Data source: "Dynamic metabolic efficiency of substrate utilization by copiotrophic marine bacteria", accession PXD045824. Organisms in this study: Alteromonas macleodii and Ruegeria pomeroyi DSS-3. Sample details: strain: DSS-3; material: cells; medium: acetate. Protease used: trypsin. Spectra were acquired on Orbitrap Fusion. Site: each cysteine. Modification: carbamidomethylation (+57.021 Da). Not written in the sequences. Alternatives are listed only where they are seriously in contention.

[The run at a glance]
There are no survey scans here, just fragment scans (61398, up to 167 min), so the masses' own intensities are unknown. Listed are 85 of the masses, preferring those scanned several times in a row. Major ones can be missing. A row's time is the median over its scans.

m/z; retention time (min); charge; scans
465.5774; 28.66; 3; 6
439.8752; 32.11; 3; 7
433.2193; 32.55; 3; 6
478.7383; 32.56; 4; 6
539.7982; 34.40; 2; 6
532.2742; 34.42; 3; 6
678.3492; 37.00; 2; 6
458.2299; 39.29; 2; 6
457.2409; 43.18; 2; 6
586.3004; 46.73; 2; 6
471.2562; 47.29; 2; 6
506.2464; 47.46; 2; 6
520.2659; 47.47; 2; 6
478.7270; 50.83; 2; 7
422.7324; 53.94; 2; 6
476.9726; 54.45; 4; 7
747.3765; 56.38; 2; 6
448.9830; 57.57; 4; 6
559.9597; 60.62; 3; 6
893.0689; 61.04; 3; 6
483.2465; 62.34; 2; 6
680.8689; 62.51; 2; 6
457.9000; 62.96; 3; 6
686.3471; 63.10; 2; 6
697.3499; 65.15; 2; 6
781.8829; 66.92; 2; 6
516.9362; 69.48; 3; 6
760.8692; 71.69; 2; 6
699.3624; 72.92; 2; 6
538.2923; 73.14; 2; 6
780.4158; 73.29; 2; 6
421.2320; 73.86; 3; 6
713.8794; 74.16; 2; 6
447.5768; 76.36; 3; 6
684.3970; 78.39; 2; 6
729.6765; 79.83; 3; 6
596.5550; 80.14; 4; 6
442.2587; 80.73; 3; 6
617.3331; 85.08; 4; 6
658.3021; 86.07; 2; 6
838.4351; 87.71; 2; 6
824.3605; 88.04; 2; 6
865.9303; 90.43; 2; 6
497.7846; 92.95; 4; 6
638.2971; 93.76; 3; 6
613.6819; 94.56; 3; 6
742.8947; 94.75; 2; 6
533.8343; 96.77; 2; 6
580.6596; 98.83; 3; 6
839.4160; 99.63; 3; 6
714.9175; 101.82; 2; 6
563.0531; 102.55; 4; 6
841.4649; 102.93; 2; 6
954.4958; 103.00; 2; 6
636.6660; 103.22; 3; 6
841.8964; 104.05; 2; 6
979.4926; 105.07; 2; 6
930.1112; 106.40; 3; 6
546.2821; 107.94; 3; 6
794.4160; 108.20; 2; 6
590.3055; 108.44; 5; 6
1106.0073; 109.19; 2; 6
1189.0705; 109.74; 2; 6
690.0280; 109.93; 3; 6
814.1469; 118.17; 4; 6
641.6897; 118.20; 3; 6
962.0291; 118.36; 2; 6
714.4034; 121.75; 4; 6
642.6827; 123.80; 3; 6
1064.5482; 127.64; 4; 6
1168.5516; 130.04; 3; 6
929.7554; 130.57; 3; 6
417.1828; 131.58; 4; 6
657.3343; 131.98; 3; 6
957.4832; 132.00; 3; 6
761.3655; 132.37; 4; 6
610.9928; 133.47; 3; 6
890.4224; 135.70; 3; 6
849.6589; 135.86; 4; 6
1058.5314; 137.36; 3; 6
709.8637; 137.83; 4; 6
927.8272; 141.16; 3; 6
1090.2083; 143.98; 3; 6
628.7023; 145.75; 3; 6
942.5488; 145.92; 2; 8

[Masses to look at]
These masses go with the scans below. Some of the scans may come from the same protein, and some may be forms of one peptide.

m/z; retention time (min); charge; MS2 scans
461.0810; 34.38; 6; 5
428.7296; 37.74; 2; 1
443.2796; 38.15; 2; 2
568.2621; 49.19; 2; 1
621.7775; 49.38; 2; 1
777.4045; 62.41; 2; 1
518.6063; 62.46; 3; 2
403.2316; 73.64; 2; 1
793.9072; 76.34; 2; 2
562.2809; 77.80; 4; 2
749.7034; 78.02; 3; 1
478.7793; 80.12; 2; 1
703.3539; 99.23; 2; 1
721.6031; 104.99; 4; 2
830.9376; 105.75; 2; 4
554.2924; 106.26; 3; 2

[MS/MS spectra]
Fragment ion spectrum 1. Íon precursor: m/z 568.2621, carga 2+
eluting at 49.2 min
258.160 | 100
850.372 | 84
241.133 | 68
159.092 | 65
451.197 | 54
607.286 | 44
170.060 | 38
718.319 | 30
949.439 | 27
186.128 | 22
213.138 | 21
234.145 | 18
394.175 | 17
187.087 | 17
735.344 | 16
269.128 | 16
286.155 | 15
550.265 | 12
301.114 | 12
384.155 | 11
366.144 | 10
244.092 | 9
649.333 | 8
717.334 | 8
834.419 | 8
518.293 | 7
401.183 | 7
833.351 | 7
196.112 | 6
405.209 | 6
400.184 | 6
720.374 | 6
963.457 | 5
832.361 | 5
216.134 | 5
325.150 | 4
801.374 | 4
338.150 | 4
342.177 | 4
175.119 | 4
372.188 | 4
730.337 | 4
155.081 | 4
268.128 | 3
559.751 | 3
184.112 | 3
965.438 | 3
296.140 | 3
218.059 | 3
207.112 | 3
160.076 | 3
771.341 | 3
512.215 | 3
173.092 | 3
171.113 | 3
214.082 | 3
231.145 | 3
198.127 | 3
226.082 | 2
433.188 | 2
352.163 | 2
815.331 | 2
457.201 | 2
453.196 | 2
Peak identities: 234.15 is y2 +SK, 394.18 is y3 +C, 451.20 is y4 +G, 550.27 is y5 +V, 607.29 is y6 +G, 735.34 is y7 +Q, 850.37 is y8 +D, 949.44 is y9 +V, 286.16 is b2 +WV, 401.18 is b3 +D, 216.13 is y2-H2O, 433.19 is y4-H2O, 717.33 is y7-H2O, 718.32 is y7-NH3, 832.36 is y8-H2O, 833.35 is y8-NH3, 512.22 is b4-NH3, 258.16 is a2, 559.75 is precursor-NH3++, 218.06 is int(GC), 244.09 is int(DQ), 301.11 is int(DQG), 342.18 is int(QGVG), 400.18 is int(VDQG), 159.09 is imm W
Top candidate: WVDQGVGCSK
ID confidence: firm

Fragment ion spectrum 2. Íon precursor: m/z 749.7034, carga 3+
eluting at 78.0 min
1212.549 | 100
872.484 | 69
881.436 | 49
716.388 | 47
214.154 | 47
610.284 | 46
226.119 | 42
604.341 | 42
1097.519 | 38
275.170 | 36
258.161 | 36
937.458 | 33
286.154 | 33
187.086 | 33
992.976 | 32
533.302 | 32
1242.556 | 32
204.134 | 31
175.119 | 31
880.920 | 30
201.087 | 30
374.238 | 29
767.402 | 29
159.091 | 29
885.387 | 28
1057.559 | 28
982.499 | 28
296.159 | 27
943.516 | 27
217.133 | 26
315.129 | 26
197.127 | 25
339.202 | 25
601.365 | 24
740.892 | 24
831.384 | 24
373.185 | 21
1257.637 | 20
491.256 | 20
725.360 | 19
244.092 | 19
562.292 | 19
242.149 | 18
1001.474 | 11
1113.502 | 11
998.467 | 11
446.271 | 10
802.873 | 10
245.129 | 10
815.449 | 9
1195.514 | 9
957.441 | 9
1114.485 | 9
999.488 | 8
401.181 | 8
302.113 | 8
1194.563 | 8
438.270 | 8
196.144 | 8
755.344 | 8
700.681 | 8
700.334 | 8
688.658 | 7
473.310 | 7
Peak identities: 175.12 is y1 +R, 491.26 is y4 +TTN, 562.29 is y5 +A, 725.36 is y6 +Y, 885.39 is y7 +C, 998.47 is y8 +I, 1113.50 is y9 +D, 1242.56 is y10 +E, 802.87 is y13++ +PHK, 831.38 is y14++ +G, 880.92 is y15++ +V, 937.46 is y16++ +I, 245.13 is b2 +FP, 373.19 is b3 +Q, 992.98 is y17-NH3++, 217.13 is a2, 339.20 is int(PQI), 438.27 is int(PQIV)
Top candidate: FPQIVGPHKEDICYATTNR as its M+1 isotope
ID confidence: firm

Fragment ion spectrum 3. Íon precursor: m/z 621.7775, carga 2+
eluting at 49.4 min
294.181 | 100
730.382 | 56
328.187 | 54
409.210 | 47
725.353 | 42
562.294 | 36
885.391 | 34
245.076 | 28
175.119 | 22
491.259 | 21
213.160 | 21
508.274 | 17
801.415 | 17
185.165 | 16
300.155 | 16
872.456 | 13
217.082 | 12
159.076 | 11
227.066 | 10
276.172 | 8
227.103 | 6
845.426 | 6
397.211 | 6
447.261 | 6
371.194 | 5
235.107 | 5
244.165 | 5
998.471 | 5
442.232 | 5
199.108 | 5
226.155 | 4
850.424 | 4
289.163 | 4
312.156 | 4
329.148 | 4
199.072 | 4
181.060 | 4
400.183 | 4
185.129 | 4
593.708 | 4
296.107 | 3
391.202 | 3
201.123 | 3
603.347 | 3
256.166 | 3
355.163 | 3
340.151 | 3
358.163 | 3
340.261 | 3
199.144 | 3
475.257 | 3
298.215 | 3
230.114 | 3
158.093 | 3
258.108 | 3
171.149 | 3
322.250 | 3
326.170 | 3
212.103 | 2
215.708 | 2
Peak identities: 175.12 is y1 +R, 289.16 is y2 +N, 491.26 is y4 +TT, 562.29 is y5 +A, 725.35 is y6 +Y, 885.39 is y7 +C, 998.47 is y8 +I, 245.08 is b2 +ED, 358.16 is b3 +I, 158.09 is y1-NH3, 227.07 is b2-H2O, 340.15 is b3-H2O, 217.08 is a2
Top candidate: EDICYATTNR
ID confidence: good
Further peaks fit a co-eluting peptide: ADLAAAPGTAASAR [z=2] - 300.16 is b3, 371.19 is b4, 442.23 is b5, 730.38 is y8, 801.42 is y9, 872.46 is y10

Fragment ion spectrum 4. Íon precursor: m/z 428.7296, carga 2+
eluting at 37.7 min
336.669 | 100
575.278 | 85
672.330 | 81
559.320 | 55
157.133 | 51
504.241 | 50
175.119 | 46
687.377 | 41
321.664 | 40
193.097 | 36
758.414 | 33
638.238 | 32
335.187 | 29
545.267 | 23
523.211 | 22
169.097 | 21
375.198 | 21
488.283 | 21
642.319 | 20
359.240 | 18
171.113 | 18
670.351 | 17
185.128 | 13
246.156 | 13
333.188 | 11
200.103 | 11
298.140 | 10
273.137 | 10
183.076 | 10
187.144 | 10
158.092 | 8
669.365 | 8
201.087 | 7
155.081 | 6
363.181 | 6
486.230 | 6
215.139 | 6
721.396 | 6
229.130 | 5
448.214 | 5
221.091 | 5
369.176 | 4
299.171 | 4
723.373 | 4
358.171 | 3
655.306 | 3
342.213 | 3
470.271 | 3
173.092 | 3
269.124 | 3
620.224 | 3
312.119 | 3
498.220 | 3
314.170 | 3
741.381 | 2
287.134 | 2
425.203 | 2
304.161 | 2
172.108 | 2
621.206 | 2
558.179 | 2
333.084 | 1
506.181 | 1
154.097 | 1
Peak identities: 175.12 is y1 +R, 304.16 is y2 +E, 375.20 is y3 +A, 504.24 is y4 +E, 575.28 is y5 +A, 672.33 is y6 +P, 336.67 is y6++, 185.13 is b2 +AI, 158.09 is y1-NH3, 287.13 is y2-NH3, 358.17 is y3-NH3, 486.23 is y4-H2O, 655.31 is y6-NH3, 157.13 is a2, 169.10 is int(PA), 173.09 is int(AE-CO), 183.08 is int(AE-H2O), 201.09 is int(AE), 298.14 is int(PAE), 369.18 is int(PAEA), 498.22 is int(PAEAE)
Top candidate: AIPAEAER
ID confidence: firm
Further peaks fit a co-eluting peptide: VAQAELAR [z=2] - 171.11 is b2, 246.16 is y2, 299.17 is b3, 359.24 is y3, 488.28 is y4, 559.32 is y5, 687.38 is y6, 758.41 is y7

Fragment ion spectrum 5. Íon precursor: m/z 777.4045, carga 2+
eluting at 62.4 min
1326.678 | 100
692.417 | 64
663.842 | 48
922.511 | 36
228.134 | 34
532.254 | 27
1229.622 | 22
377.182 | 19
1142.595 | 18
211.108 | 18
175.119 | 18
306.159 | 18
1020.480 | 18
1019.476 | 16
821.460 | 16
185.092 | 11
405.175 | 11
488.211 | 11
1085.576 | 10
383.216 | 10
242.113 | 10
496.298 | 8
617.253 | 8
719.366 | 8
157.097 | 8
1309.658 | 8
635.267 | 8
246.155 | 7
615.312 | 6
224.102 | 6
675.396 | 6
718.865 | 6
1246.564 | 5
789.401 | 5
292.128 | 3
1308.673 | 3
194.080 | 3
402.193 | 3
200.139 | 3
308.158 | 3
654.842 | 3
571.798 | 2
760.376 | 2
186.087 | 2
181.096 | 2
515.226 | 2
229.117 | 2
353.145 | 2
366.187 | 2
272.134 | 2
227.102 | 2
Peak identities: 175.12 is y1 +R, 246.16 is y2 +A, 383.22 is y3 +H, 496.30 is y4 +L, 692.42 is y6 +PV, 821.46 is y7 +E, 922.51 is y8 +T, 1085.58 is y9 +Y, 1142.60 is y10 +G, 571.80 is y10++, 1229.62 is y11 +S, 615.31 is y11++, 1326.68 is y12 +P, 663.84 is y12++, 228.13 is b2 +VQ, 1308.67 is b12, 366.19 is y3-NH3, 675.40 is y6-NH3, 1309.66 is y12-NH3, 718.87 is y13-H2O++, 719.37 is y13-NH3++, 211.11 is b2-NH3, 308.16 is b3-NH3, 200.14 is a2, 157.10 is int(PS-CO), 185.09 is int(PS), 224.10 is int(PSG-H2O), 227.10 is int(EP), 242.11 is int(PSG), 405.18 is int(PSGY), 635.27 is int(PSGYTE)
Top candidate: VQPSGYTEPVLHAR
ID confidence: firm

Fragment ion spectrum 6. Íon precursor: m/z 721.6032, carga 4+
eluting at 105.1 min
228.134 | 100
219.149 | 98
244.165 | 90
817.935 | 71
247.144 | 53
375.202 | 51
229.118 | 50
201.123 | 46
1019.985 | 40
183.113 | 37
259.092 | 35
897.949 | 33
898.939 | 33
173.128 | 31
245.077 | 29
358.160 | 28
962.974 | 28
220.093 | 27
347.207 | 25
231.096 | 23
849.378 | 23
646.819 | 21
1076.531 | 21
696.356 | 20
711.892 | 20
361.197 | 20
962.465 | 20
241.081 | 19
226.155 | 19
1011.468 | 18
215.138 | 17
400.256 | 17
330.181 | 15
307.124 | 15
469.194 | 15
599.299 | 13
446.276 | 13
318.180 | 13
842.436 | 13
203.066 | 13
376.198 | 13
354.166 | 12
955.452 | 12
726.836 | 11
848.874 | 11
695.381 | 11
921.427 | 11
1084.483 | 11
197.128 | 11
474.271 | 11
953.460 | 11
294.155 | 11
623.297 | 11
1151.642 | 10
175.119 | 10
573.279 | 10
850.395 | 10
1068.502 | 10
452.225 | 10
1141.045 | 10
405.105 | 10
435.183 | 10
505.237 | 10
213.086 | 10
Peak identities: 244.17 is y2 +PK, 400.26 is y4 +GV, 695.38 is y7 +SAH, 1151.64 is y11, 711.89 is y13++ +DR, 817.94 is y15++ +PD, 897.95 is y16++ +C, 962.47 is y17++ +E, 1019.99 is y18++ +D, 1076.53 is y19++ +L, 1141.05 is y20++ +E, 228.13 is b3 +GAV, 375.20 is b4 +F, 474.27 is b5 +V, 226.16 is y2-H2O, 953.46 is y17-H2O++, 1011.47 is y18-NH3++, 347.21 is a4, 446.28 is a5, 294.16 is int(HGV), 318.18 is int(AVF), 358.16 is int(VEE), 405.11 is int(DEC), 962.97 is y17++ isotope
Top candidate: GAVFVEELDECPDDRPVIFSAHGVPK
ID confidence: firm

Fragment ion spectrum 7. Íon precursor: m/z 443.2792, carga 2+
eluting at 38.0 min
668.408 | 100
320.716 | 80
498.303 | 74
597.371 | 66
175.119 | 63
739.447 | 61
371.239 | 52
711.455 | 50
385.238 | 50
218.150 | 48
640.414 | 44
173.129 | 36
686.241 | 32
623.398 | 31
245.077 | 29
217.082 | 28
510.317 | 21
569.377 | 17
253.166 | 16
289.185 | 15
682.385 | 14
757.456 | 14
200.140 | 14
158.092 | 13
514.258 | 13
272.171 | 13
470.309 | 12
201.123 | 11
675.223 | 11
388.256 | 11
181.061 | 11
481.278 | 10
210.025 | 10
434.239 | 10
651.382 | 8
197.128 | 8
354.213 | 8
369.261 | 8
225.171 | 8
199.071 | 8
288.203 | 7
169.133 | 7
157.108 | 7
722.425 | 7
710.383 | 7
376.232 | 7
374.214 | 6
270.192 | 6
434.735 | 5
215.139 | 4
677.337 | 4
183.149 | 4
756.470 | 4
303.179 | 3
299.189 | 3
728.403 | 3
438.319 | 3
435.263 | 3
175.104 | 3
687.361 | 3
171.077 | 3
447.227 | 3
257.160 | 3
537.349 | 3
Peak identities: 218.15 is y2 +AK, 289.19 is y3 +A, 388.26 is y4 +V, 270.19 is b2 +RL, 369.26 is b3 +V, 498.30 is b4 +E, 597.37 is b5 +V, 299.19 is b5++, 668.41 is b6 +A, 739.45 is b7 +A, 200.14 is y2-H2O, 201.12 is y2-NH3, 253.17 is b2-NH3, 481.28 is b4-NH3, 651.38 is b6-NH3, 722.43 is b7-NH3, 470.31 is a4, 569.38 is a5, 640.41 is a6, 711.46 is a7
Top candidate: RLVEVAAK
ID confidence: firm

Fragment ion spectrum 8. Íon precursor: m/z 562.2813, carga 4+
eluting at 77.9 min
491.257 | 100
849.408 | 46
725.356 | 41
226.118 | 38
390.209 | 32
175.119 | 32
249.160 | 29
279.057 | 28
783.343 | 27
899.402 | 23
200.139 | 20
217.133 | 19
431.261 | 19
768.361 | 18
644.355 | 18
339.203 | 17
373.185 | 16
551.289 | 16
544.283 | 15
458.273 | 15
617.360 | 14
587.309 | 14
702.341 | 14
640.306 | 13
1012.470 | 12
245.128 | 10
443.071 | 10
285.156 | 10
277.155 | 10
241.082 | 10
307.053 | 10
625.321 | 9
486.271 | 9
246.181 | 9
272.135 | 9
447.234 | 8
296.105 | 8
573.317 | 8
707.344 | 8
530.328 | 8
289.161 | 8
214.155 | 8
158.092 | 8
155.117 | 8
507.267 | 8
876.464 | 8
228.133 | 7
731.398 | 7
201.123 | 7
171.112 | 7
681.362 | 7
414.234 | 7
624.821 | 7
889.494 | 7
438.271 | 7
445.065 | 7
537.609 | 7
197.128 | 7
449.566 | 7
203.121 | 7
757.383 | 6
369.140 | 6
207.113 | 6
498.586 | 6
Compared with scan 3, the neutral mass is about 1003.56 Da heavier. The peaks in common include scan 3's y1, y2, y4 and y6.
Peak identities: 175.12 is y1 +R, 289.16 is y2 +N, 390.21 is y3 +T, 491.26 is y4 +T, 725.36 is y6 +YA, 245.13 is b2 +FP, 373.19 is b3 +Q, 486.27 is b4 +I, 876.46 is b8, 624.82 is b11++ +KED, 681.36 is b12++ +I, 158.09 is y1-NH3, 272.14 is y2-NH3, 544.28 is y5-H2O, 707.34 is y6-H2O, 217.13 is a2, 458.27 is a4, 339.20 is int(PQI), 438.27 is int(PQIV), 625.32 is b11++ isotope
Top candidate: FPQIVGPHKEDICYATTNR
ID confidence: firm

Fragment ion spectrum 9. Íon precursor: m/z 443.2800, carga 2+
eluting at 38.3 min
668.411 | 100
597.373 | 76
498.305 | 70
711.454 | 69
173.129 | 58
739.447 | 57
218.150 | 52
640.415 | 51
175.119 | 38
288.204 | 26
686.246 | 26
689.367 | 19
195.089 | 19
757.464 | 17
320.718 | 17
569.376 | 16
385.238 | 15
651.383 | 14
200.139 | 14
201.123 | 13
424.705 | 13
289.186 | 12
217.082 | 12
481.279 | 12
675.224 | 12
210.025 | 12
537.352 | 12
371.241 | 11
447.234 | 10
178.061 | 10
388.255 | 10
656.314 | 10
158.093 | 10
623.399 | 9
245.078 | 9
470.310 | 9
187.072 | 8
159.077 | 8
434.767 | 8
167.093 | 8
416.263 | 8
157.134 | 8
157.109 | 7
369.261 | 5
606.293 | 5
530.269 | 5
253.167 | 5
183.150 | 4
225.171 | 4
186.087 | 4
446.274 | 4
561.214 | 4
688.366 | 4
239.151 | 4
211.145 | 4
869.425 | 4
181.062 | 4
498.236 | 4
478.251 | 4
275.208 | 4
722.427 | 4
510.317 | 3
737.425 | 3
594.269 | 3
The same precursor as scan 7 and at about the same time. The peaks in common include that scan's b3, b4, b5, b6, b7, y2, y3 and y4.
Peak identities: 218.15 is y2 +AK, 289.19 is y3 +A, 388.26 is y4 +V, 369.26 is b3 +RLV, 498.31 is b4 +E, 597.37 is b5 +V, 668.41 is b6 +A, 739.45 is b7 +A, 200.14 is y2-H2O, 201.12 is y2-NH3, 253.17 is b2-NH3, 481.28 is b4-NH3, 651.38 is b6-NH3, 722.43 is b7-NH3, 470.31 is a4, 569.38 is a5, 640.42 is a6, 711.45 is a7, 434.77 is precursor-NH3++
Top candidate: RLVEVAAK
ID confidence: firm

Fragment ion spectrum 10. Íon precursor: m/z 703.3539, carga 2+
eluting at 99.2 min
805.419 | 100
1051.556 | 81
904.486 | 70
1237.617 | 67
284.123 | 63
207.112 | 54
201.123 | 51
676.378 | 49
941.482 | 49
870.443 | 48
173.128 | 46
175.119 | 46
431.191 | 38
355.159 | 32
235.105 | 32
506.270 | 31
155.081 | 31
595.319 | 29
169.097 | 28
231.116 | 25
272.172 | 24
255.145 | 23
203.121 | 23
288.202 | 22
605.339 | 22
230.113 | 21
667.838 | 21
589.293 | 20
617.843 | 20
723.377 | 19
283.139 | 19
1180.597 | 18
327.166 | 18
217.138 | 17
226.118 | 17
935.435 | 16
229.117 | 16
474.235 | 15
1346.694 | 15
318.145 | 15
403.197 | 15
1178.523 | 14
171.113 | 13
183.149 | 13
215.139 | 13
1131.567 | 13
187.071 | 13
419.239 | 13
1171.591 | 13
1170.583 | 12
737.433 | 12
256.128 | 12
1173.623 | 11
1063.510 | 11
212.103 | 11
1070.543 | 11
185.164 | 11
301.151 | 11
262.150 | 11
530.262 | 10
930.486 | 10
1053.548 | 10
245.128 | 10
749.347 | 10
Peak identities: 175.12 is y1 +R, 272.17 is y2 +P, 419.24 is y3 +F, 506.27 is y4 +S, 605.34 is y5 +V, 676.38 is y6 +A, 805.42 is y7 +E, 904.49 is y8 +V, 1051.56 is y9 +F, 1180.60 is y10 +E, 1237.62 is y11 +G, 667.84 is y12++ +P, 169.10 is b2 +AP, 226.12 is b3 +G, 355.16 is b4 +E, 255.15 is y2-NH3, 327.17 is a4, 284.12 is int(PGE), 431.19 is int(PGEF), 530.26 is int(PGEFV)
Top candidate: APGEFVEAVSFPR
ID confidence: good
Further peaks fit a co-eluting peptide: SFTQAFQGYISR [z=2] - 235.11 is b2, 262.15 is y2, 595.32 is y5, 723.38 is y6, 870.44 is y7, 941.48 is y8, 1170.58 is y10

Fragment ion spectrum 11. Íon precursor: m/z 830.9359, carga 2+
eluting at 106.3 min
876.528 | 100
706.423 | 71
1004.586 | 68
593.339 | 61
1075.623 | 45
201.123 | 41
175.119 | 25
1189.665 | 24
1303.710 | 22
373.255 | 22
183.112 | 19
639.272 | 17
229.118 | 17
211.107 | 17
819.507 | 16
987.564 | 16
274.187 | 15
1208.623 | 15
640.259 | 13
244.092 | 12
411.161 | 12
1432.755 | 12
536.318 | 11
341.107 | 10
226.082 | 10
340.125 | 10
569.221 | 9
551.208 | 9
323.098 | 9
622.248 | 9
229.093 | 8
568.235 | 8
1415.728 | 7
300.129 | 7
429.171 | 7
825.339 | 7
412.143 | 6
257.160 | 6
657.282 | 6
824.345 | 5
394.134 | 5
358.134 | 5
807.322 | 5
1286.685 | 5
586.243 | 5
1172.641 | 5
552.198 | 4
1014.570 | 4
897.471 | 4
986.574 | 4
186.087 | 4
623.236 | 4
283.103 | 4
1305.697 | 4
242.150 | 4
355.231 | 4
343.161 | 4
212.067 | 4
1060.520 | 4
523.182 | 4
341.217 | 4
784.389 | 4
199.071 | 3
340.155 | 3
Peak identities: 175.12 is y1 +R, 274.19 is y2 +V, 373.26 is y3 +V, 536.32 is y4 +Y, 593.34 is y5 +G, 706.42 is y6 +L, 819.51 is y7 +I, 876.53 is y8 +G, 1004.59 is y9 +Q, 1075.62 is y10 +A, 1189.67 is y11 +N, 1303.71 is y12 +N, 1432.76 is y13 +E, 229.12 is b2 +EV, 586.24 is b5 +ENN, 657.28 is b6 +A, 257.16 is y2-NH3, 987.56 is y9-NH3, 1172.64 is y11-NH3, 1286.69 is y12-NH3, 1415.73 is y13-NH3, 211.11 is b2-H2O, 568.24 is b5-H2O, 569.22 is b5-NH3, 639.27 is b6-H2O, 640.26 is b6-NH3, 824.35 is b8-H2O, 825.34 is b8-NH3, 201.12 is a2, 186.09 is int(NA), 226.08 is int(EN-H2O), 229.09 is int(NN), 244.09 is int(EN), 300.13 is int(NNA), 340.13 is int(ENN-H2O), 341.22 is int(GILG), 343.16 is int(VEN), 358.13 is int(ENN), 429.17 is int(ENNA)
Top candidate: EVENNAQGILGYVVR
ID confidence: firm
Further peaks fit a co-eluting peptide: ALGLVPVDLPTAPENR [z=2] - 242.15 is b3, 355.23 is b4, 784.39 is y7, 897.47 is y8, 1208.62 is y11

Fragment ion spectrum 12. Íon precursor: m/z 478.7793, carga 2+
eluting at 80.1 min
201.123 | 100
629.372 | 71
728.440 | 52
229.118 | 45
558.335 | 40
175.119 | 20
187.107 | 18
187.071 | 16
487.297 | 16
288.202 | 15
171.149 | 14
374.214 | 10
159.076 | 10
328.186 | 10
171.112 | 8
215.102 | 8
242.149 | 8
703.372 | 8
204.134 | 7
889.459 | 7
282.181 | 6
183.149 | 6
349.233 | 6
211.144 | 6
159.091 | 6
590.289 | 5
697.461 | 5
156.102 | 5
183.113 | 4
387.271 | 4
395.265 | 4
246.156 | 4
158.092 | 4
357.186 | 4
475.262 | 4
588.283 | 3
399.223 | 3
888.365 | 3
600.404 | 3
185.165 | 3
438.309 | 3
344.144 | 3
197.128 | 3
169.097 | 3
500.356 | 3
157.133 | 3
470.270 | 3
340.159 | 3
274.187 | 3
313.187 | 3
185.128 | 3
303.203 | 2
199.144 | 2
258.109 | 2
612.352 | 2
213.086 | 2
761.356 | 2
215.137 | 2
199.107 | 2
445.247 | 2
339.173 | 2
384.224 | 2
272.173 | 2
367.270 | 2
Peak identities: 175.12 is y1 +R, 246.16 is y2 +A, 374.21 is y3 +Q, 487.30 is y4 +L, 558.34 is y5 +A, 629.37 is y6 +A, 728.44 is y7 +V, 229.12 is b2 +DI, 328.19 is b3 +V, 399.22 is b4 +A, 158.09 is y1-NH3, 357.19 is y3-NH3, 201.12 is a2, 470.27 is precursor-NH3++, 157.13 is int(AL-CO), 171.11 is int(VA), 185.13 is int(AL), 242.15 is int(LQ), 313.19 is int(ALQ), 384.22 is int(AALQ)
Top candidate: DIVAALQAR
ID confidence: firm
Further peaks fit a co-eluting peptide: DAAPLALVGK [z=2] - 187.07 is b2, 204.13 is y2, 258.11 is b3, 303.20 is y3, 600.40 is y6, 697.46 is y7

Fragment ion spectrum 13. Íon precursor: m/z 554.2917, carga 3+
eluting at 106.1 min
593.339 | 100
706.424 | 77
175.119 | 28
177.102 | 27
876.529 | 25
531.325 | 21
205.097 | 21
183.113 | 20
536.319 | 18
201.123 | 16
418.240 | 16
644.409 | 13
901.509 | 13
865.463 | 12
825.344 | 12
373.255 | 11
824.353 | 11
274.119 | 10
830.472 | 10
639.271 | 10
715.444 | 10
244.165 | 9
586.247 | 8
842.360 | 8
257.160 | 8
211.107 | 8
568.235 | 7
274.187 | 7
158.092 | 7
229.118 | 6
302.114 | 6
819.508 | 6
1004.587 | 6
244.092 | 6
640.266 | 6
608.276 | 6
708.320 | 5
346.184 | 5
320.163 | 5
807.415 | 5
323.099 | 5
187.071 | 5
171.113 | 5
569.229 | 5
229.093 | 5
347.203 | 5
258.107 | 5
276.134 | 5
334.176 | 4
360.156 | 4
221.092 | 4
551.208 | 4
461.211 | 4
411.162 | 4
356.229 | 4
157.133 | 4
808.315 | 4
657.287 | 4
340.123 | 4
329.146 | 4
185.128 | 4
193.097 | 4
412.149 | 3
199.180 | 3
The same neutral mass as scan 11, in a different charge state and at about the same time. Shared peaks include that scan's y2, y3, y4, y5, y6, y7, y8 and y9.
Peak identities: 175.12 is y1 +R, 274.19 is y2 +V, 373.26 is y3 +V, 536.32 is y4 +Y, 593.34 is y5 +G, 706.42 is y6 +L, 819.51 is y7 +I, 876.53 is y8 +G, 1004.59 is y9 +Q, 229.12 is b2 +EV, 586.25 is b5 +ENN, 657.29 is b6 +A, 842.36 is b8 +QG, 158.09 is y1-NH3, 257.16 is y2-NH3, 356.23 is y3-NH3, 211.11 is b2-H2O, 568.24 is b5-H2O, 639.27 is b6-H2O, 824.35 is b8-H2O, 201.12 is a2, 171.11 is int(GI), 193.10 is int(GY-CO), 221.09 is int(GY), 229.09 is int(NN), 244.09 is int(EN), 334.18 is int(LGY)
Top candidate: EVENNAQGILGYVVR
ID confidence: firm
Further peaks fit a co-eluting peptide: GFADALIAATR [z=2] - 205.10 is b2, 276.13 is b3, 347.20 is y3, 418.24 is y4, 531.33 is y5, 644.41 is y6, 715.44 is y7, 830.47 is y8, 901.51 is y9

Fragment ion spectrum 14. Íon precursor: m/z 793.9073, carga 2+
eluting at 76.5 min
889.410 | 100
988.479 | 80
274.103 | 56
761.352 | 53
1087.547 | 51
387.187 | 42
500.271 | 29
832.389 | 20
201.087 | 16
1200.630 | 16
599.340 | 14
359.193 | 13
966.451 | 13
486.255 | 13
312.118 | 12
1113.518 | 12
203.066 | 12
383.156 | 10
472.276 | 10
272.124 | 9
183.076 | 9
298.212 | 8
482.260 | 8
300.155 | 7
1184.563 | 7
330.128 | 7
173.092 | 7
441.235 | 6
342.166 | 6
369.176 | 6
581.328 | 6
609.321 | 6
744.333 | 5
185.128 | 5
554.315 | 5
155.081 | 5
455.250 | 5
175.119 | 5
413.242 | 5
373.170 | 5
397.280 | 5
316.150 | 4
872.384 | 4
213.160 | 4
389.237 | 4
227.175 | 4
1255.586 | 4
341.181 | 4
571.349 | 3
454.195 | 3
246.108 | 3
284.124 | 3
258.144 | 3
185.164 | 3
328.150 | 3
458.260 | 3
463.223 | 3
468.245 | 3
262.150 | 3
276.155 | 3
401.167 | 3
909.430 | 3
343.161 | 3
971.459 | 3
Peak identities: 175.12 is y1 +R, 262.15 is y2 +S, 463.22 is y4 +SN, 761.35 is y7 +PNS, 832.39 is y8 +A, 889.41 is y9 +G, 988.48 is y10 +V, 1087.55 is y11 +V, 1200.63 is y12 +L, 203.07 is b2 +SD, 274.10 is b3 +A, 387.19 is b4 +L, 500.27 is b5 +L, 599.34 is b6 +V, 744.33 is y7-NH3, 872.38 is y9-NH3, 971.46 is y10-NH3, 369.18 is b4-H2O, 482.26 is b5-H2O, 581.33 is b6-H2O, 246.11 is a3, 359.19 is a4, 472.28 is a5, 185.13 is int(AL), 185.16 is int(LV-CO), 213.16 is int(LV), 227.18 is int(LL), 298.21 is int(ALL), 300.16 is int(DAL), 397.28 is int(ALLV), 413.24 is int(DALL)
Top candidate: SDALLVVGAPNSSNSR
ID confidence: firm
Further peaks fit a co-eluting peptide: EAEAAFGNGEGYLEK [z=2] - 201.09 is b2, 276.16 is y2, 330.13 is b3, 389.24 is y3, 401.17 is b4, 609.32 is y5, 909.43 is y8, 966.45 is y9, 1113.52 is y10, 1184.56 is y11, 1255.59 is y12

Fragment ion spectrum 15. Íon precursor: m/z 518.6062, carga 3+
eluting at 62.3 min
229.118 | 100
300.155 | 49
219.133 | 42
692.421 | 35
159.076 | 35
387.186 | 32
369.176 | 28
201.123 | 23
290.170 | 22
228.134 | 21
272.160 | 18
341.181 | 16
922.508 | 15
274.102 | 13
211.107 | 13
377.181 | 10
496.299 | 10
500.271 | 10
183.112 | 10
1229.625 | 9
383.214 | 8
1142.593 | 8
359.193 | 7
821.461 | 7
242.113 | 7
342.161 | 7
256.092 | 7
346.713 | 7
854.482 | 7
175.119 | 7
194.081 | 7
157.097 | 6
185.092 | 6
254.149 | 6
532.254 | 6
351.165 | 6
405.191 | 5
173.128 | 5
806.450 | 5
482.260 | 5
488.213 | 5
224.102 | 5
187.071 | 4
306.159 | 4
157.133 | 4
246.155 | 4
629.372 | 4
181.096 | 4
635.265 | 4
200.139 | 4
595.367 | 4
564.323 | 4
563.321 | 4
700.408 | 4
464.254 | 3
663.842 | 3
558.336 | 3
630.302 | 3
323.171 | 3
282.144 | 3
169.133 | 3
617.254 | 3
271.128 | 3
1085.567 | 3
The same neutral mass as scan 5, at another charge and at about the same time. Shared peaks include scan 5's y4, y6, y7, y8, y9, y10, y11 and y12++.
Peak identities: 175.12 is y1 +R, 246.16 is y2 +A, 383.21 is y3 +H, 496.30 is y4 +L, 595.37 is y5 +V, 692.42 is y6 +P, 346.71 is y6++, 821.46 is y7 +E, 922.51 is y8 +T, 1085.57 is y9 +Y, 1142.59 is y10 +G, 1229.63 is y11 +S, 663.84 is y12++ +P, 228.13 is b2 +VQ, 211.11 is b2-NH3, 200.14 is a2, 224.10 is int(PSG-H2O), 242.11 is int(PSG), 635.27 is int(PSGYTE)
Top candidate: VQPSGYTEPVLHAR
ID confidence: firm

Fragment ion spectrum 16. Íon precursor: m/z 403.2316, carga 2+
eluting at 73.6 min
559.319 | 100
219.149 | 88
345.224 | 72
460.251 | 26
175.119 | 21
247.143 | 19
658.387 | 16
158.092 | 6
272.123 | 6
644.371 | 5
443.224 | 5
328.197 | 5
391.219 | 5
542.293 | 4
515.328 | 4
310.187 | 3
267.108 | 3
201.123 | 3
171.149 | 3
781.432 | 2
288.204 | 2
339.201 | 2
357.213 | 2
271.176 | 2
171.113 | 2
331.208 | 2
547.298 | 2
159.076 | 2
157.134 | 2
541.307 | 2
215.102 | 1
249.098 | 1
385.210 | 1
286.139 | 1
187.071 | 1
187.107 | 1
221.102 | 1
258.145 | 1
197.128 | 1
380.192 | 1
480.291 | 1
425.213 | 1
Peak identities: 175.12 is y1 +R, 288.20 is y2 +L, 345.22 is y3 +G, 460.25 is y4 +D, 559.32 is y5 +V, 658.39 is y6 +V, 247.14 is b2 +FV, 158.09 is y1-NH3, 271.18 is y2-NH3, 541.31 is y5-H2O, 542.29 is y5-NH3, 443.22 is b4-H2O, 219.15 is a2, 171.11 is int(GL), 187.11 is int(VD-CO), 215.10 is int(VD), 272.12 is int(VDG), 286.14 is int(DGL), 385.21 is int(VDGL)
Top candidate: FVVDGLR
ID confidence: firm
Further peaks fit a co-eluting peptide: ADLEHEIAGVR [z=3] - 187.07 is b2, 331.21 is y3, 515.33 is y5, 644.37 is y6, 781.43 is y7

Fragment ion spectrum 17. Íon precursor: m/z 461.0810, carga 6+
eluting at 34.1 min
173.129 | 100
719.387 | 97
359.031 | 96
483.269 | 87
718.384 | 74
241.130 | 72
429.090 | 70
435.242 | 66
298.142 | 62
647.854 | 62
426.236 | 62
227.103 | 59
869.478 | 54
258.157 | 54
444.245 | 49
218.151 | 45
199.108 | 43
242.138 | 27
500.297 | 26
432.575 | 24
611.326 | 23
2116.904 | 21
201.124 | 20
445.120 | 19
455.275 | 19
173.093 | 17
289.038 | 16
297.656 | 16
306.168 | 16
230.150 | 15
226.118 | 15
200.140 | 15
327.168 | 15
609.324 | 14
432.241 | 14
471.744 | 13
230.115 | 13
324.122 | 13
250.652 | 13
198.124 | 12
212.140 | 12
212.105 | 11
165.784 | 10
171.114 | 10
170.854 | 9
Peak identities: no assignments
Top candidate: not identified

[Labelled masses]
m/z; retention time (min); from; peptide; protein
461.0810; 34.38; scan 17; unknown; -
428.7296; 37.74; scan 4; AIPAEAER; ispH
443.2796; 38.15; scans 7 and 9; RLVEVAAK; ispH
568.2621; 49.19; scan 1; WVDQGVGCSK; glcB
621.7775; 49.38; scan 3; EDICYATTNR; ispH
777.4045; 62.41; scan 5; VQPSGYTEPVLHAR; glcB
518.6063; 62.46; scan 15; VQPSGYTEPVLHAR; glcB
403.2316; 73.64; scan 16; FVVDGLR; ispH
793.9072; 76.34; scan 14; SDALLVVGAPNSSNSR; ispH
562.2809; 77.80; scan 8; FPQIVGPHKEDICYATTNR; ispH
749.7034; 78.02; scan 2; FPQIVGPHKEDICYATTNR as its M+1 isotope; ispH
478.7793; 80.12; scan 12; DIVAALQAR; ispH
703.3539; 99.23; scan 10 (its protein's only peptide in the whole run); APGEFVEAVSFPR; xdhA (rests on one peptide)
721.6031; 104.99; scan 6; GAVFVEELDECPDDRPVIFSAHGVPK; ispH
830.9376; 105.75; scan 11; EVENNAQGILGYVVR; glcB
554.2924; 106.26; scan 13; EVENNAQGILGYVVR; glcB

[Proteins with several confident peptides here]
- Scans 1, 5, 11, 13 and 15: 3 peptides of Malate synthase G (glcB, Q5LPK9). These scans cover residues 586-610 and 692-705 of its 715 residues.
- Scans 2, 3, 4, 6, 7, 8, 9, 12, 14 and 16: 8 peptides of 4-hydroxy-3-methylbut-2-enyl diphosphate reductase (ispH, Q5LNJ7). These scans cover residues 49-55, 58-91, 179-206 and 217-240 of its 316 residues.